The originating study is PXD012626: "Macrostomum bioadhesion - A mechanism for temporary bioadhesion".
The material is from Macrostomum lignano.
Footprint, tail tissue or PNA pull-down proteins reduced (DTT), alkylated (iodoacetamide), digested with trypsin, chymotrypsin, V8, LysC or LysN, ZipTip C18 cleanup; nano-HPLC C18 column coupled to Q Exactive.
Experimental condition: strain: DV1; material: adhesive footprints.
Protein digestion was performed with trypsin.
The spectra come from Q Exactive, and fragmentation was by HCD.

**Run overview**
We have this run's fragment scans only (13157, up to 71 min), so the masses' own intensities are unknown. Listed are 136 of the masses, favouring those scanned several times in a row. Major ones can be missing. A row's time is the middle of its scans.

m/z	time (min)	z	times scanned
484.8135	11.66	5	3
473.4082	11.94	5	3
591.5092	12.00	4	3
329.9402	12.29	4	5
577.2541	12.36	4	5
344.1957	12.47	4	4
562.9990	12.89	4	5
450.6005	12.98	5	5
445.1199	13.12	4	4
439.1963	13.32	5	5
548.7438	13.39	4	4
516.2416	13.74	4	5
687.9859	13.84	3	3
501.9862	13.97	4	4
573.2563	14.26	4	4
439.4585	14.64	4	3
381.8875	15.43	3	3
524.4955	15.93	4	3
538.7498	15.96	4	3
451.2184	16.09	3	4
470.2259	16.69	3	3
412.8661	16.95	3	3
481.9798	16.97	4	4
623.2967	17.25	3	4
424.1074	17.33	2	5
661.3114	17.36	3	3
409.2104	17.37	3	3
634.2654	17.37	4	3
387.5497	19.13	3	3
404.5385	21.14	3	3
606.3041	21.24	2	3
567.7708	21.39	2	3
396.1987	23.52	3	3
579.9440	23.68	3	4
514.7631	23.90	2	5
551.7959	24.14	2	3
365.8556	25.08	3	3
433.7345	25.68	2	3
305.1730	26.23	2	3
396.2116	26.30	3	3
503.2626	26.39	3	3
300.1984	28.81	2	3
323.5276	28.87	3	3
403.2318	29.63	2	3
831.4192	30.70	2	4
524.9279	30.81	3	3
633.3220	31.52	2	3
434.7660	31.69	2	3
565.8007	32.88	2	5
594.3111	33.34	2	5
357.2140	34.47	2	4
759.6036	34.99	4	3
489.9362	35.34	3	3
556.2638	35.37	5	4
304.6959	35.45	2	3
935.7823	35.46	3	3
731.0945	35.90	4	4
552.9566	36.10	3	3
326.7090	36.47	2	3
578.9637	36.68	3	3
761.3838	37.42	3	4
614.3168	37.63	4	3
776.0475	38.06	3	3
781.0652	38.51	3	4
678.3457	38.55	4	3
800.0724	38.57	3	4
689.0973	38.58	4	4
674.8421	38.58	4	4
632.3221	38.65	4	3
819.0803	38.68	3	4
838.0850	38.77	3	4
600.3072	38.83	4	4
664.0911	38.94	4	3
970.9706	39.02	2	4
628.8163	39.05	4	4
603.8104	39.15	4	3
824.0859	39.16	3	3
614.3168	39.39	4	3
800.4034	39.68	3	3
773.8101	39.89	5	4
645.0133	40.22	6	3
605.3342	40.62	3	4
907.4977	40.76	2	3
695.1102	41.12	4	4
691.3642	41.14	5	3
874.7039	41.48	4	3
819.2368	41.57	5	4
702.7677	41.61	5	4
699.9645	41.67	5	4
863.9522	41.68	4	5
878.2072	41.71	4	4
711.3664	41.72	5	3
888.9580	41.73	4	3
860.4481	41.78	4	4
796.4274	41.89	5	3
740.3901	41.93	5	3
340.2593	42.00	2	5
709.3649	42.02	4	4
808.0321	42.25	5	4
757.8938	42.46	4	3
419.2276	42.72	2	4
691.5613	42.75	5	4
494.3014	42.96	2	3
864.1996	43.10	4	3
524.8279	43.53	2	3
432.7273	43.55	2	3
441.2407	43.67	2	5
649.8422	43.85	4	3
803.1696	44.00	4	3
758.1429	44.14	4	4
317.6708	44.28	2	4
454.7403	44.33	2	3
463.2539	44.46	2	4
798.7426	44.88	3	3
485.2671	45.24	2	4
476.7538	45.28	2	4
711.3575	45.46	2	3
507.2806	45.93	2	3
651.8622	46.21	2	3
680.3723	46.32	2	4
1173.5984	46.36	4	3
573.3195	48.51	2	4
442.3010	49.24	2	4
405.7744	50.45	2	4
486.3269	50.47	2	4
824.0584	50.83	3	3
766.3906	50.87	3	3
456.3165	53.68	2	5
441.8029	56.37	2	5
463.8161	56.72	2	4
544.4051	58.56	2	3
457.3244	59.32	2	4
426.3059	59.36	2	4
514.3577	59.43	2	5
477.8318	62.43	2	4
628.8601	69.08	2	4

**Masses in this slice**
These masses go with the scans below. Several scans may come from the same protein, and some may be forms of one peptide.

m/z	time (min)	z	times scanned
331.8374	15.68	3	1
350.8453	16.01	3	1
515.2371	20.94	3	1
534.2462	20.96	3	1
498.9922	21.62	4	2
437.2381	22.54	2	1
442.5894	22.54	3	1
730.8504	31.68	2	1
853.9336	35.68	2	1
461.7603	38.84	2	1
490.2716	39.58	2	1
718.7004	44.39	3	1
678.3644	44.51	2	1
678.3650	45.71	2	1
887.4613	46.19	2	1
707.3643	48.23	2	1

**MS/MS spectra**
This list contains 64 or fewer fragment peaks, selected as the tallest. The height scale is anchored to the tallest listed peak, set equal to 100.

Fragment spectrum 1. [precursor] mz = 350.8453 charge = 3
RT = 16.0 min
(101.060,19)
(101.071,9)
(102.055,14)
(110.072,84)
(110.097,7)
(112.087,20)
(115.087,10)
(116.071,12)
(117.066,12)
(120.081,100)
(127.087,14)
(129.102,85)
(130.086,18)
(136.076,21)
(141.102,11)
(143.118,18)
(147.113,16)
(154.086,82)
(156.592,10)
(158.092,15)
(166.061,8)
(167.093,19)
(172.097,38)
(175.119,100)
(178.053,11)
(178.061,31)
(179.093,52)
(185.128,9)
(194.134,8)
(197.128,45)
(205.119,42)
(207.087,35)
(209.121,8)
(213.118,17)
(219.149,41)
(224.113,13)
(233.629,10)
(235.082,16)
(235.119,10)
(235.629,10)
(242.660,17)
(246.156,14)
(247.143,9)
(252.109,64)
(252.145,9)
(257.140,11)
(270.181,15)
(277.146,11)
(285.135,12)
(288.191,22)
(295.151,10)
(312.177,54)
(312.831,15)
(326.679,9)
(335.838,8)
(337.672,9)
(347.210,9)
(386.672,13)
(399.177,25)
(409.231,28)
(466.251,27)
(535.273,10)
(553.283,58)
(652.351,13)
Candidate peptides: {"[Carbamidomethyl]-GHFVSGPHR": "likely", "GH[Carbamidomethyl]FVSGPHR": "unlikely"}
The fragments leave the site open.
Protein: Uncharacterized protein (BOX15_Mlig024524g1, A0A267E028), if the peptide is right
Labelled peaks for the leading candidate:
- immonium H, 110.072
- immonium R-NH3, 112.087
- immonium F, 120.081
- y2++, 156.592
- y1-NH3, 158.092
- y1, 175.119
- y3++, 205.119
- int FV-CO, 219.149
- a2, 224.113
- y4++, 233.629
- int PH, 235.119
- int FV, 247.143
- b2, 252.109
- int HF-CO, 257.140
- y5++, 277.146
- int HF, 285.135
- y2-NH3, 295.151
- y2, 312.177
- y8+++, 312.831
- y6++, 326.679
- b3, 399.177
- y3, 409.231
- y4, 466.251
- y5-H2O, 535.273
- y5, 553.283
- y6, 652.351

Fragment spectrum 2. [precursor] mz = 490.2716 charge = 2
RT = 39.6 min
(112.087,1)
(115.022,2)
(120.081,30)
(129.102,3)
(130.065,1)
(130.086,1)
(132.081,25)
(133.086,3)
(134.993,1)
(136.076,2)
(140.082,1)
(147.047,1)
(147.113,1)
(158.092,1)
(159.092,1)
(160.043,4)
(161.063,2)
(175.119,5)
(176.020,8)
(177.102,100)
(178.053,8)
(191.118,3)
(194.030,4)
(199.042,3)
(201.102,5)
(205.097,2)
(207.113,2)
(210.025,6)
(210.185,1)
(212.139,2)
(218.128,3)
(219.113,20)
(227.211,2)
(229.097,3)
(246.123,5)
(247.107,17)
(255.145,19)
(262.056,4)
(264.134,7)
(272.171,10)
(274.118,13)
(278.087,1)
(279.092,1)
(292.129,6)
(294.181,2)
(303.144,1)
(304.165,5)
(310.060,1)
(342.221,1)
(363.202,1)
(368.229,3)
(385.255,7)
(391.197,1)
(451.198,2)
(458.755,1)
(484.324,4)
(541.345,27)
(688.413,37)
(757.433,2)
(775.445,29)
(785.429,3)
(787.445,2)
Candidate peptides: {"[Carbamidomethyl]-FSFGVLPR": "probable"}
Protein: VWFA domain-containing protein (BOX15_Mlig028212g1, A0A267GD50)
Labelled peaks:
- immonium R-NH3, 112.087
- immonium F, 120.081
- y1-NH3, 158.092
- y1, 175.119
- a1, 177.102
- b1, 205.097
- y2-NH3, 255.145
- a2, 264.134
- y2, 272.171
- b2-H2O, 274.118
- b2, 292.129
- int FGV, 304.165
- y3-NH3, 368.229
- y3, 385.255
- int SFGV, 391.197
- y4, 484.324
- y5, 541.345
- y6, 688.413
- y7-H2O, 757.433
- y7, 775.445

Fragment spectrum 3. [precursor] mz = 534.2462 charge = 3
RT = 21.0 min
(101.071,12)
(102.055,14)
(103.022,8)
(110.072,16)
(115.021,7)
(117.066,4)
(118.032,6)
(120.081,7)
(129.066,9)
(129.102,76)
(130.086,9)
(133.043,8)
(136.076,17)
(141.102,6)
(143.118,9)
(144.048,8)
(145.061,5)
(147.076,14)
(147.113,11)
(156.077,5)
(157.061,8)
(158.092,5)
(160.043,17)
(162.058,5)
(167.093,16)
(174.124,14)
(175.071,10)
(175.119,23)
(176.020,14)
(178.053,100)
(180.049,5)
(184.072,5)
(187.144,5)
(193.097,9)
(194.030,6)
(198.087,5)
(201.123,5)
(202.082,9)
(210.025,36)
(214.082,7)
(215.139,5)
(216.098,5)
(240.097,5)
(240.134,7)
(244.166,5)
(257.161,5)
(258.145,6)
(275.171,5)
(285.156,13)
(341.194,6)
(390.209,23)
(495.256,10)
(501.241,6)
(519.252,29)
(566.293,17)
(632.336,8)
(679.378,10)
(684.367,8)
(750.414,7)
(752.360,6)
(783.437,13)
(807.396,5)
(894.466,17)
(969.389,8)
Candidate peptides: {"TIH[Carbamidomethyl]DTDNDLESQR": "unlikely"}
Protein: Tektin (BOX15_Mlig027076g1, A0A267F8D0), if the peptide is right
Labelled peaks:
- immonium Q, 101.071
- immonium E, 102.055
- immonium H, 110.072
- y1-NH3, 158.092
- y1, 175.119
- a2, 187.144
- b2, 215.139
- y3, 390.209
- y4-H2O, 501.241
- y4, 519.252
- y5, 632.336
- b8, 969.389

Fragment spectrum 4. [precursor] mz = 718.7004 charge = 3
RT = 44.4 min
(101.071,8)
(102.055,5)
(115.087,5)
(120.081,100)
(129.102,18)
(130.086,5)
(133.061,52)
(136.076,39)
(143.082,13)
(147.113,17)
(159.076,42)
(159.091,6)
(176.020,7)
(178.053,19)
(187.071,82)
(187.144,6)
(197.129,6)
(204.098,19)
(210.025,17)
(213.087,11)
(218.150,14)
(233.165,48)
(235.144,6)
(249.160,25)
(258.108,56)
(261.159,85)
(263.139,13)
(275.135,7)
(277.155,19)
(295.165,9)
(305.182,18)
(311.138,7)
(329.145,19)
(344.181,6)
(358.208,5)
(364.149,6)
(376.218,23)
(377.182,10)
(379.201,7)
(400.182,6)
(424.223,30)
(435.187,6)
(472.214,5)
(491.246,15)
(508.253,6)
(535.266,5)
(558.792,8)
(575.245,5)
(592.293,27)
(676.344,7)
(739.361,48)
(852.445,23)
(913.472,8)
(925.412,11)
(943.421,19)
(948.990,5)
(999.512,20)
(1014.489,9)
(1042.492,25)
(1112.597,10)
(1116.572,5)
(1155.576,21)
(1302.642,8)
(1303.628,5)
Candidate peptides: {"DAAAAADRNSVLFLFTDASAK": "confident"}
Protein: VWFA domain-containing protein (BOX15_Mlig028212g1, A0A267GD50)
Labelled peaks:
- int AA-CO, 115.087
- immonium F, 120.081
- y1-H2O, 129.102
- y1-NH3, 130.086
- int AA, 143.082
- y1, 147.113
- a2, 159.076
- b2, 187.071
- y2, 218.150
- int LF-CO, 233.165
- b3, 258.108
- int LF, 261.159
- y3, 305.182
- b4-H2O, 311.138
- b4, 329.145
- y4-H2O, 358.208
- int FTD, 364.149
- y4, 376.218
- b5, 400.182
- int FTDA, 435.187
- b10++, 472.214
- y5, 491.246
- y6, 592.293
- y7, 739.361
- y8, 852.445
- y17++, 913.472
- b10-H2O, 925.412
- b10, 943.421
- y18++, 948.990
- y9, 999.512
- a11, 1014.489
- b11, 1042.492
- y10, 1112.597
- b12, 1155.576
- b13, 1302.642

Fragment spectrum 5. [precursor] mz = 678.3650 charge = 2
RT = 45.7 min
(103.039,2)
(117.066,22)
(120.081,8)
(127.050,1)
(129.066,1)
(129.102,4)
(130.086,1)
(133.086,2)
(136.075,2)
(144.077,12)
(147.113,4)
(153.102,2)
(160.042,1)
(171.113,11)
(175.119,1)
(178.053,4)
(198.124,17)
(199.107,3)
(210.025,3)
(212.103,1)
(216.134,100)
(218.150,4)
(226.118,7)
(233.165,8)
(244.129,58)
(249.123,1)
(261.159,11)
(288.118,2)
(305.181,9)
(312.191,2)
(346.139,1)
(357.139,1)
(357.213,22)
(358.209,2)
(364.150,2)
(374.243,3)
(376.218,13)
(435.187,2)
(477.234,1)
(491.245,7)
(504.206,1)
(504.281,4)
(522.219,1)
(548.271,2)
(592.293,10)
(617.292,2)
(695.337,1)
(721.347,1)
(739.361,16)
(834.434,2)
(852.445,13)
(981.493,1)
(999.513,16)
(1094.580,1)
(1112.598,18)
Against scan 4, this peptide measures about 798.36 Da lighter. Shared peaks include scan 4's y3, y4, y5, y6, y7, y8, y9 and y10. Moved by the same mass: that scan's b11 to 244.129 (b2 here), b12 to 357.213 (b3 here), b13 to 504.281 (b4 here).
Candidate peptides: {"[Carbamidomethyl]-SVLFLFTDASAK": "likely"}
Protein: VWFA domain-containing protein (BOX15_Mlig028212g1, A0A267GD50), if the peptide is right
Labelled peaks:
- a1, 117.066
- immonium F, 120.081
- y1-H2O, 129.102
- y1-NH3, 130.086
- y1, 147.113
- a2, 216.134
- y2, 218.150
- b2-H2O, 226.118
- int LF-CO, 233.165
- b2, 244.129
- int FT, 249.123
- int LF, 261.159
- int TDA, 288.118
- y3, 305.181
- int FTD-H2O, 346.139
- b3, 357.213
- y4-H2O, 358.209
- int FTD, 364.150
- int LFL, 374.243
- y4, 376.218
- int FTDA, 435.187
- int LFTD, 477.234
- y5, 491.245
- b4, 504.281
- y6, 592.293
- y7-H2O, 721.347
- y7, 739.361
- y8-H2O, 834.434
- y8, 852.445
- y9-H2O, 981.493
- y9, 999.513
- y10-H2O, 1094.580
- y10, 1112.598

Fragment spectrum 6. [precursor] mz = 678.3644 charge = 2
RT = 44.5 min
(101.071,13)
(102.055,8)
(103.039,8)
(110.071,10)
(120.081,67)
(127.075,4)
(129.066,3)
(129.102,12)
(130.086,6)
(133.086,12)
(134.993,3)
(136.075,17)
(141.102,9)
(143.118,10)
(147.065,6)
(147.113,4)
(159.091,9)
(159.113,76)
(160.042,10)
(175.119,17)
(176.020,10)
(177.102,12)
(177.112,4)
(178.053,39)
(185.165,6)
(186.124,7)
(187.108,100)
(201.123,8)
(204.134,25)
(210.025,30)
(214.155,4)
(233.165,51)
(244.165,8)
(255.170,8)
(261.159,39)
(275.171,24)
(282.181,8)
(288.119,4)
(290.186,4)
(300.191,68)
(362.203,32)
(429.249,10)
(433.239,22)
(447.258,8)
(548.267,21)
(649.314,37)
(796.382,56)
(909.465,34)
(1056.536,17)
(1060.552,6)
Candidate peptides: unassigned

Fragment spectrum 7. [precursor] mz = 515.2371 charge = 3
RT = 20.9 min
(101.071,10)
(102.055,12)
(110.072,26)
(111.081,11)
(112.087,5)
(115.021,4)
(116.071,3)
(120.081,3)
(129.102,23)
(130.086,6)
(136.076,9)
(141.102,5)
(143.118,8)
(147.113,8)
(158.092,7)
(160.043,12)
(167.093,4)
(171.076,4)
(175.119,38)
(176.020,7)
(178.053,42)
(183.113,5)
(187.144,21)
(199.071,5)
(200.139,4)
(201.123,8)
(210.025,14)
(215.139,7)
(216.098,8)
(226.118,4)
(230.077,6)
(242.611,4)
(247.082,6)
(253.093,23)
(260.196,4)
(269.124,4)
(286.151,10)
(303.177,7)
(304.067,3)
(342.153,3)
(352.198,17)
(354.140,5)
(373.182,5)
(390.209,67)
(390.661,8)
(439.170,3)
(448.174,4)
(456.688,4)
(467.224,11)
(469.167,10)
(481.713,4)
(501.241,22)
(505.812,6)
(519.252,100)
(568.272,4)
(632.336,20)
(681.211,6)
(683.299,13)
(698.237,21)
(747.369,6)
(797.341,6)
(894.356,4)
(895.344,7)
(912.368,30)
Candidate peptides: {"TIHDTDNDLESQR": "confident"}
Protein: Tektin (BOX15_Mlig027076g1, A0A267F8D0)
Labelled peaks:
- immonium Q, 101.071
- immonium E, 102.055
- immonium H, 110.072
- immonium R-NH3, 112.087
- y1-NH3, 158.092
- y1, 175.119
- a2, 187.144
- b2, 215.139
- int SQ, 216.098
- int DN, 230.077
- int HD, 253.093
- y2-NH3, 286.151
- y2, 303.177
- b6++, 342.153
- b3, 352.198
- int HDT, 354.140
- y3-NH3, 373.182
- y3, 390.209
- b7-NH3++, 390.661
- b8-NH3++, 448.174
- b8++, 456.688
- b4, 467.224
- int HDTD, 469.167
- y4-H2O, 501.241
- y4, 519.252
- b5, 568.272
- y5, 632.336
- b6, 683.299
- y6, 747.369
- b7, 797.341
- b8-H2O, 894.356
- b8-NH3, 895.344
- b8, 912.368

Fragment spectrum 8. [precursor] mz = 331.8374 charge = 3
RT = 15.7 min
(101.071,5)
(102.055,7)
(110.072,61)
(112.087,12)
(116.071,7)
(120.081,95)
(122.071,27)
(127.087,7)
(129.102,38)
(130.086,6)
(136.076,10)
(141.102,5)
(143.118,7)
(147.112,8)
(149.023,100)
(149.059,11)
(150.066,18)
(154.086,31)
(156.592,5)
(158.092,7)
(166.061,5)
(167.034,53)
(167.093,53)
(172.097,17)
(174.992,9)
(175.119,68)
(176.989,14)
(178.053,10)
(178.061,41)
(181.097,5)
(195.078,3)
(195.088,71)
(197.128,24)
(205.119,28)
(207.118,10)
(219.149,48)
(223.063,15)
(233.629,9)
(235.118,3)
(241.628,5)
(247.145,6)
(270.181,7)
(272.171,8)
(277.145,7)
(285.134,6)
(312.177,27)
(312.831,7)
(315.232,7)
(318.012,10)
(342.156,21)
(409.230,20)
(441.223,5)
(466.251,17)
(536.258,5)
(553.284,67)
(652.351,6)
Candidate peptides: {"GHFVSGPHR": "confident"}
Protein: Uncharacterized protein (BOX15_Mlig024524g1, A0A267E028)
Labelled peaks:
- immonium H, 110.072
- immonium R-NH3, 112.087
- immonium F, 120.081
- y2++, 156.592
- y1-NH3, 158.092
- a2, 167.093
- y1, 175.119
- b2, 195.088
- y3++, 205.119
- int FV-CO, 219.149
- y4++, 233.629
- int PH, 235.118
- int FV, 247.145
- y5++, 277.145
- int HF, 285.134
- y2, 312.177
- y8+++, 312.831
- b3, 342.156
- y3, 409.230
- b4, 441.223
- y4, 466.251
- y5-NH3, 536.258
- y5, 553.284
- y6, 652.351

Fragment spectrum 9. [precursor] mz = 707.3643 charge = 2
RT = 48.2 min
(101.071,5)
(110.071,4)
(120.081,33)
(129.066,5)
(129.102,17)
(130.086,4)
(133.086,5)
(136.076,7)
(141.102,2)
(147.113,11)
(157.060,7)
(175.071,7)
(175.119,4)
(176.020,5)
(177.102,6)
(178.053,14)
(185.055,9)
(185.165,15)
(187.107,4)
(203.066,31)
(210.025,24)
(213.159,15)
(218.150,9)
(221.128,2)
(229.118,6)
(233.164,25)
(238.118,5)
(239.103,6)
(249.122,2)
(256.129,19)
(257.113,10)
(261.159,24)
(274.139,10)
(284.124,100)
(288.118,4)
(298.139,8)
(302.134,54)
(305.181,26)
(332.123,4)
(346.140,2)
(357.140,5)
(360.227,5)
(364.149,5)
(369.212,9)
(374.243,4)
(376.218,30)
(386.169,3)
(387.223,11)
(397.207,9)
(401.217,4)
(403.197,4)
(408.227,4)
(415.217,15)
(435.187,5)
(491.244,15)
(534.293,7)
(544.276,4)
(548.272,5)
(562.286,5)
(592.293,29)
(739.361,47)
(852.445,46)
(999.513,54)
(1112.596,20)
Relative to scan 4, the neutral mass is about 740.37 Da lighter. The peaks in common include that scan's y3, y4, y5, y6, y7, y8, y9 and y10. Shifted by that mass: that scan's b11 to 302.134 (b3 here), b12 to 415.217 (b4 here), b13 to 562.286 (b5 here).
Candidate peptides: {"N[Deamidated]SVLFLFTDASAK": "confident"}
Protein: VWFA domain-containing protein (BOX15_Mlig028212g1, A0A267GD50)
Labelled peaks:
- immonium F, 120.081
- y1-H2O, 129.102
- y1-NH3, 130.086
- y1, 147.113
- a2, 175.071
- b2-H2O, 185.055
- int VL-CO, 185.165
- int SV, 187.107
- b2, 203.066
- int VL, 213.159
- y2, 218.150
- int FT-CO, 221.128
- int LF-CO, 233.164
- int FT, 249.122
- int LF, 261.159
- a3, 274.139
- b3-H2O, 284.124
- int TDA, 288.118
- b3, 302.134
- y3, 305.181
- int FTD-H2O, 346.140
- int VLF, 360.227
- int FTD, 364.149
- int LFL, 374.243
- y4, 376.218
- a4, 387.223
- b4-H2O, 397.207
- int FLF, 408.227
- b4, 415.217
- int FTDA, 435.187
- y5, 491.244
- a5, 534.293
- b5-H2O, 544.276
- b5, 562.286
- y6, 592.293
- y7, 739.361
- y8, 852.445
- y9, 999.513
- y10, 1112.596

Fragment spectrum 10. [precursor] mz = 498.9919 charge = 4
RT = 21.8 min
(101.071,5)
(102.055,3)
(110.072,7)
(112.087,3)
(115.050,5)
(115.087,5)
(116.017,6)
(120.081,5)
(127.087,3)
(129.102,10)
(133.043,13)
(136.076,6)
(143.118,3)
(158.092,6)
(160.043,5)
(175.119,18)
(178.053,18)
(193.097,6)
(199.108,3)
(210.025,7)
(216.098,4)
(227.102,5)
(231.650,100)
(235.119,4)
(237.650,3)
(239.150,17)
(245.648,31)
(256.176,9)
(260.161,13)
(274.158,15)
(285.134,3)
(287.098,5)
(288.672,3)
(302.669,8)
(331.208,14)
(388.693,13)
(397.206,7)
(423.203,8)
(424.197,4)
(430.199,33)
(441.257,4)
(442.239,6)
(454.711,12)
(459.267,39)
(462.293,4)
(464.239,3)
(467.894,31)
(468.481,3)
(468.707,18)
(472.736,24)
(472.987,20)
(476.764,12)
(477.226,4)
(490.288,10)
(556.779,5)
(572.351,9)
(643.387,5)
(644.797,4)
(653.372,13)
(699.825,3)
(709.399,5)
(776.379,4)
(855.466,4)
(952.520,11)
Candidate peptides: no peptide assigned

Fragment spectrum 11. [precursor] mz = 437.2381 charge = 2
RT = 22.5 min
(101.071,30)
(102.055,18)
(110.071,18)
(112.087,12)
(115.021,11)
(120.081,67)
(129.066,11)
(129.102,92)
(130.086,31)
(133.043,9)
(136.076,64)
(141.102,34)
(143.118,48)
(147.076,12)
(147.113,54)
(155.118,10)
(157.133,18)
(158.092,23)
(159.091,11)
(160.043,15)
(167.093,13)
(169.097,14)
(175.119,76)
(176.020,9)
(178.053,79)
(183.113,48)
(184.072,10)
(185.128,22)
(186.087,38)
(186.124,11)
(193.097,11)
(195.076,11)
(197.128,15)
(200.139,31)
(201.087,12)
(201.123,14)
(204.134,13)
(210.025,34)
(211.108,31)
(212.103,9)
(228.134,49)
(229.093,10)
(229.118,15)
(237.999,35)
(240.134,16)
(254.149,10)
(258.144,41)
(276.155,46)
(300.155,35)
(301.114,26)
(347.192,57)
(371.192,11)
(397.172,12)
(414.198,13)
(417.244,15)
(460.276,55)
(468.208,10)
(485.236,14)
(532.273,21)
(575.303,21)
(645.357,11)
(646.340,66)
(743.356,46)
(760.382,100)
Candidate peptides: {"INADLAEK": "confident"}
Protein: Tektin (BOX15_Mlig027076g1, A0A267F8D0)
Labelled peaks:
- immonium E, 102.055
- y1-H2O, 129.102
- y1-NH3, 130.086
- y1, 147.113
- a2, 200.139
- b2-NH3, 211.108
- b2, 228.134
- y2-H2O, 258.144
- y2, 276.155
- int ADL, 300.155
- int NAD, 301.114
- y3, 347.192
- int ADLA, 371.192
- b4-NH3, 397.172
- b4, 414.198
- y4, 460.276
- y5, 575.303
- y6, 646.340
- y7-NH3, 743.356
- y7, 760.382

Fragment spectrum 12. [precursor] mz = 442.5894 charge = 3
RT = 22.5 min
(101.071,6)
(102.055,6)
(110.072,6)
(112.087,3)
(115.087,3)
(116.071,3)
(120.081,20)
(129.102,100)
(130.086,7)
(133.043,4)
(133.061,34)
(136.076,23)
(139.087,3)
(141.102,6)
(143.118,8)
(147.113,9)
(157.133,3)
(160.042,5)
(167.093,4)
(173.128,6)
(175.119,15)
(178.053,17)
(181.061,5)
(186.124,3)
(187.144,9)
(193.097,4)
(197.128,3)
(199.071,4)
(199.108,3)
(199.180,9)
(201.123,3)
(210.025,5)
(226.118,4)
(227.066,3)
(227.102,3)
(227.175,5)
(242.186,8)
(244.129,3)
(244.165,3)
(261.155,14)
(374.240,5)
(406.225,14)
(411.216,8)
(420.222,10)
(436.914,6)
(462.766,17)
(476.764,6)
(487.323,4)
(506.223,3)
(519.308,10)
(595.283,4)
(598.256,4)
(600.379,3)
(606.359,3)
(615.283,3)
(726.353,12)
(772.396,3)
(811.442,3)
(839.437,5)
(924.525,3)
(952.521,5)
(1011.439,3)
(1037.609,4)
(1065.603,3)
Candidate peptides: {"FLLLM[Oxidation]TIVTMK": "unlikely", "FLLLMTIVTM[Oxidation]K": "unlikely"}
The fragments leave the site open.
Protein: RING-type domain-containing protein (A0A1I8FEX8), if the peptide is right
Labelled peaks for the leading candidate:
- immonium F, 120.081
- y1-H2O, 129.102
- y1-NH3, 130.086
- y1, 147.113
- b3, 374.240
- y7-H2O++, 411.216
- y7++, 420.222
- prec-NH3+++, 436.914
- y8++, 476.764
- b4, 487.323
- y7, 839.437
- y8, 952.521
- y9, 1065.603

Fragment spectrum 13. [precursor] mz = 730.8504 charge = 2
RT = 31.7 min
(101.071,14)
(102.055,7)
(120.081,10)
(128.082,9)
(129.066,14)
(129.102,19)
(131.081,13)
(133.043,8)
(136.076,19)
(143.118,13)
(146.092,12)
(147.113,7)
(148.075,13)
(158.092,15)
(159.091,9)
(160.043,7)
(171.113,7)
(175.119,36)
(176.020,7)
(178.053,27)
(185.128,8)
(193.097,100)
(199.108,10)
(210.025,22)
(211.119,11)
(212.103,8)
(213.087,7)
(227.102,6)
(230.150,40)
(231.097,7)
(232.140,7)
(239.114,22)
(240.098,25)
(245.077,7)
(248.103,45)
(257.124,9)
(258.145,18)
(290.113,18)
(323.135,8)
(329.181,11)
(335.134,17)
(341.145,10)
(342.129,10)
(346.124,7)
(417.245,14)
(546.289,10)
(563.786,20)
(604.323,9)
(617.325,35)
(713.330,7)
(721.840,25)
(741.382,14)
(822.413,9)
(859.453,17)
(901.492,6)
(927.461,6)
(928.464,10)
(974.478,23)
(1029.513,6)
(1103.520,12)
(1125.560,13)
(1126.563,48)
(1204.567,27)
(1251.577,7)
Candidate peptides: {"QQTEDEIAELER": "probable"}
Protein: Tektin (BOX15_Mlig027076g1, A0A267F8D0)
Labelled peaks:
- a1, 101.071
- immonium E, 102.055
- y1-NH3, 158.092
- y1, 175.119
- b2-H2O, 239.114
- b2-NH3, 240.098
- b2, 257.124
- b3-NH3, 341.145
- int TED, 346.124
- y3, 417.245
- y4, 546.289
- y5, 617.325
- prec-H2O++, 721.840
- y7, 859.453
- y8, 974.478
- y9, 1103.520
- y10, 1204.567

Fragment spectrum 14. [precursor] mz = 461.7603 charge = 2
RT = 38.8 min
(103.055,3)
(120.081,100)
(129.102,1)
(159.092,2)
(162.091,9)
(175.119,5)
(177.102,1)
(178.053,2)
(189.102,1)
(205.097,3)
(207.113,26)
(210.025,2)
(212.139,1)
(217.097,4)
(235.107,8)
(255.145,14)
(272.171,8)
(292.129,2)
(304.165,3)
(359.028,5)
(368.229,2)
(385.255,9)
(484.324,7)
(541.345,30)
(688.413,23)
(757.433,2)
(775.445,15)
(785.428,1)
Against scan 2, the neutral mass is about 57.02 Da lighter. Recurring here: that scan's y1, y2, y3, y4, y5, y6 and y7. Shifted by that mass: scan 2's b2 to 235.107.
Candidate peptides: {"FSFGVLPR": "confident"}
Protein: VWFA domain-containing protein (BOX15_Mlig028212g1, A0A267GD50)
Labelled peaks:
- immonium F, 120.081
- y1, 175.119
- int FG-CO, 177.102
- int FG, 205.097
- a2, 207.113
- b2-H2O, 217.097
- b2, 235.107
- y2-NH3, 255.145
- y2, 272.171
- int SFG, 292.129
- int FGV, 304.165
- y3-NH3, 368.229
- y3, 385.255
- y4, 484.324
- y5, 541.345
- y6, 688.413
- y7-H2O, 757.433
- y7, 775.445

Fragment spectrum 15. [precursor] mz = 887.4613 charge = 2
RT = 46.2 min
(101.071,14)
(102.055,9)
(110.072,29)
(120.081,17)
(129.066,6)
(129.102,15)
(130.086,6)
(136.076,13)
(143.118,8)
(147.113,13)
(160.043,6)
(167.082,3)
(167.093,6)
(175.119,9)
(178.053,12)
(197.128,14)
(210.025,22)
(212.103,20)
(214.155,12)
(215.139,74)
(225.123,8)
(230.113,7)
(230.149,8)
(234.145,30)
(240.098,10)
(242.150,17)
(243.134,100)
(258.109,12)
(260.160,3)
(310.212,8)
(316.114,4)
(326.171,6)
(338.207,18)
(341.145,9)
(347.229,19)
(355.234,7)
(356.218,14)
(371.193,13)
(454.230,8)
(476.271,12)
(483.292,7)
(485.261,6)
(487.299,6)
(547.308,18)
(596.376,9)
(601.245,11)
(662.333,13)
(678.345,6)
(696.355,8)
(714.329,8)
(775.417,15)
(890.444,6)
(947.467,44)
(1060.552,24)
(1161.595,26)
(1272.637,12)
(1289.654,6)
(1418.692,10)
Candidate peptides: {"EILEQTLGDLDAEISK": "confident"}
Protein: a variant or close relative of Tektin (BOX15_Mlig027076g1, A0A267F8D0)
Labelled peaks:
- immonium Q, 101.071
- a1, 102.055
- y1-H2O, 129.102
- y1-NH3, 130.086
- y1, 147.113
- int QT-H2O, 212.103
- a2, 215.139
- b2-H2O, 225.123
- int QT, 230.113
- y2, 234.145
- int EQ-H2O, 240.098
- b2, 243.134
- int EQ, 258.109
- int DAE, 316.114
- b3-H2O, 338.207
- y3, 347.229
- b3, 356.218
- int LEQ, 371.193
- y4, 476.271
- b4, 485.261
- y5, 547.308
- y6, 662.333
- b6-H2O, 696.355
- y7, 775.417
- y8, 890.444
- y9, 947.467
- y10, 1060.552
- y11, 1161.595
- y12-NH3, 1272.637
- y12, 1289.654
- y13, 1418.692

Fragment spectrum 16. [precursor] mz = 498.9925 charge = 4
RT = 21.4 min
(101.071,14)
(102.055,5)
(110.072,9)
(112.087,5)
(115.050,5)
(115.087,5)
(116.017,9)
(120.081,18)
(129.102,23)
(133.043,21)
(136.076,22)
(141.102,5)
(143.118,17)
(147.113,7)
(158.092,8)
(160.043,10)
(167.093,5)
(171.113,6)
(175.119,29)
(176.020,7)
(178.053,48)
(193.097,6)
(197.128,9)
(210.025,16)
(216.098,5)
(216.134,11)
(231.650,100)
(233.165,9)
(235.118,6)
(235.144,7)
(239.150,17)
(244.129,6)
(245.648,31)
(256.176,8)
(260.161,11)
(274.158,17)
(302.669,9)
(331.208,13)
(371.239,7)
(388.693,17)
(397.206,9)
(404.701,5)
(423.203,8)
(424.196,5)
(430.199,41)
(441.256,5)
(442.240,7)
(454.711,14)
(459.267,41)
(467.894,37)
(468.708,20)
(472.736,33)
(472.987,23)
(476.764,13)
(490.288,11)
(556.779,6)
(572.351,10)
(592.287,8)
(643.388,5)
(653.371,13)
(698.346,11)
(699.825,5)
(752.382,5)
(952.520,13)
Candidate peptides: unknown

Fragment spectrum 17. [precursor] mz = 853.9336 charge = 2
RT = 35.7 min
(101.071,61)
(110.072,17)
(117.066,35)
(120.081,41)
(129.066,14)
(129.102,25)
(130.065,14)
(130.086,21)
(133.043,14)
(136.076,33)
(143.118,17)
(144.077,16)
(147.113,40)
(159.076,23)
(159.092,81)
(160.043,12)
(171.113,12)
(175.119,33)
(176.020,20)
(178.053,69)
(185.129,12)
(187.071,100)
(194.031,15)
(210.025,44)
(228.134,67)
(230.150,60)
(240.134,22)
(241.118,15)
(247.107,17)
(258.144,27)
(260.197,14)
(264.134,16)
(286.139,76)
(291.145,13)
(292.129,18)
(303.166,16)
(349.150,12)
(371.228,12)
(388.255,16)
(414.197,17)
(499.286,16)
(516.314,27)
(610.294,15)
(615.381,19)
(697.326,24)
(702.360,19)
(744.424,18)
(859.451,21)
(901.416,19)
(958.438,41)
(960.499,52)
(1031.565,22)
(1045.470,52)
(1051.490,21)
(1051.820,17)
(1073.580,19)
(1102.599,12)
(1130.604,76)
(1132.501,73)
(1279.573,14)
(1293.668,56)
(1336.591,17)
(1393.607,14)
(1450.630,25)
Candidate peptides: {"DAVQYGLTDEVQQIK": "confident"}
Protein: Tektin (BOX15_Mlig027076g1, A0A267F8D0)
Labelled peaks:
- immonium Q, 101.071
- y1-H2O, 129.102
- y1-NH3, 130.086
- immonium Y, 136.076
- y1, 147.113
- a2, 159.076
- b2, 187.071
- a3, 258.144
- y2, 260.197
- b3, 286.139
- int QYG, 349.150
- y3-NH3, 371.228
- y3, 388.255
- b4, 414.197
- y4-NH3, 499.286
- y4, 516.314
- y5, 615.381
- y12-H2O++, 702.360
- y6, 744.424
- y7, 859.451
- y8, 960.499
- y9, 1073.580
- y10, 1130.604
- y11, 1293.668

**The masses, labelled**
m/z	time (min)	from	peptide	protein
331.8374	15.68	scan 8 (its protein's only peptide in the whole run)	GHFVSGPHR	Uncharacterized protein (A0A267E028) (rests on one peptide)
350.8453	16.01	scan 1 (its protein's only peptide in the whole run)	[Carbamidomethyl]-GHFVSGPHR (uncertain)	Uncharacterized protein (A0A267E028), if the peptide is right (rests on one peptide)
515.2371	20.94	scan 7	TIHDTDNDLESQR	Tektin (A0A267F8D0)
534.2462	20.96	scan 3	TIH[Carbamidomethyl]DTDNDLESQR (only a guess)	Tektin (A0A267F8D0), if the peptide is right
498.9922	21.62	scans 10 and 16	no label	-
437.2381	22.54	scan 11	INADLAEK	Tektin (A0A267F8D0)
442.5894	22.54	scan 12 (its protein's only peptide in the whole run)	FLLLM[Oxidation]TIVTMK (only a guess)	RING-type domain-containing protein (A0A1I8FEX8), if the peptide is right (rests on one peptide)
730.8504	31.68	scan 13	QQTEDEIAELER	Tektin (A0A267F8D0)
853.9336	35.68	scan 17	DAVQYGLTDEVQQIK	Tektin (A0A267F8D0)
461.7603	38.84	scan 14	FSFGVLPR	VWFA domain-containing protein (A0A267GD50)
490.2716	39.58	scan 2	[Carbamidomethyl]-FSFGVLPR	VWFA domain-containing protein (A0A267GD50)
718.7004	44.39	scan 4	DAAAAADRNSVLFLFTDASAK	VWFA domain-containing protein (A0A267GD50)
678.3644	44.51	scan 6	no label	-
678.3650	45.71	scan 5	[Carbamidomethyl]-SVLFLFTDASAK (uncertain)	VWFA domain-containing protein (A0A267GD50), if the peptide is right
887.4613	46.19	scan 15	EILEQTLGDLDAEISK	a variant or close relative of Tektin (A0A267F8D0)
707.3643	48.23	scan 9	N[Deamidated]SVLFLFTDASAK	VWFA domain-containing protein (A0A267GD50)

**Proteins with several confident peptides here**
- Scans 2, 4, 9 and 14: 3 peptides of VWFA domain-containing protein (BOX15_Mlig028212g1, A0A267GD50). These scans cover residues 136-156 and 468-475 of its 1691 residues. Scan 5 may belong here too.
- Scans 7, 11, 13, 15 and 17: 5 peptides of Tektin (BOX15_Mlig027076g1, A0A267F8D0) or of its close relatives. Scan 3 may belong here too.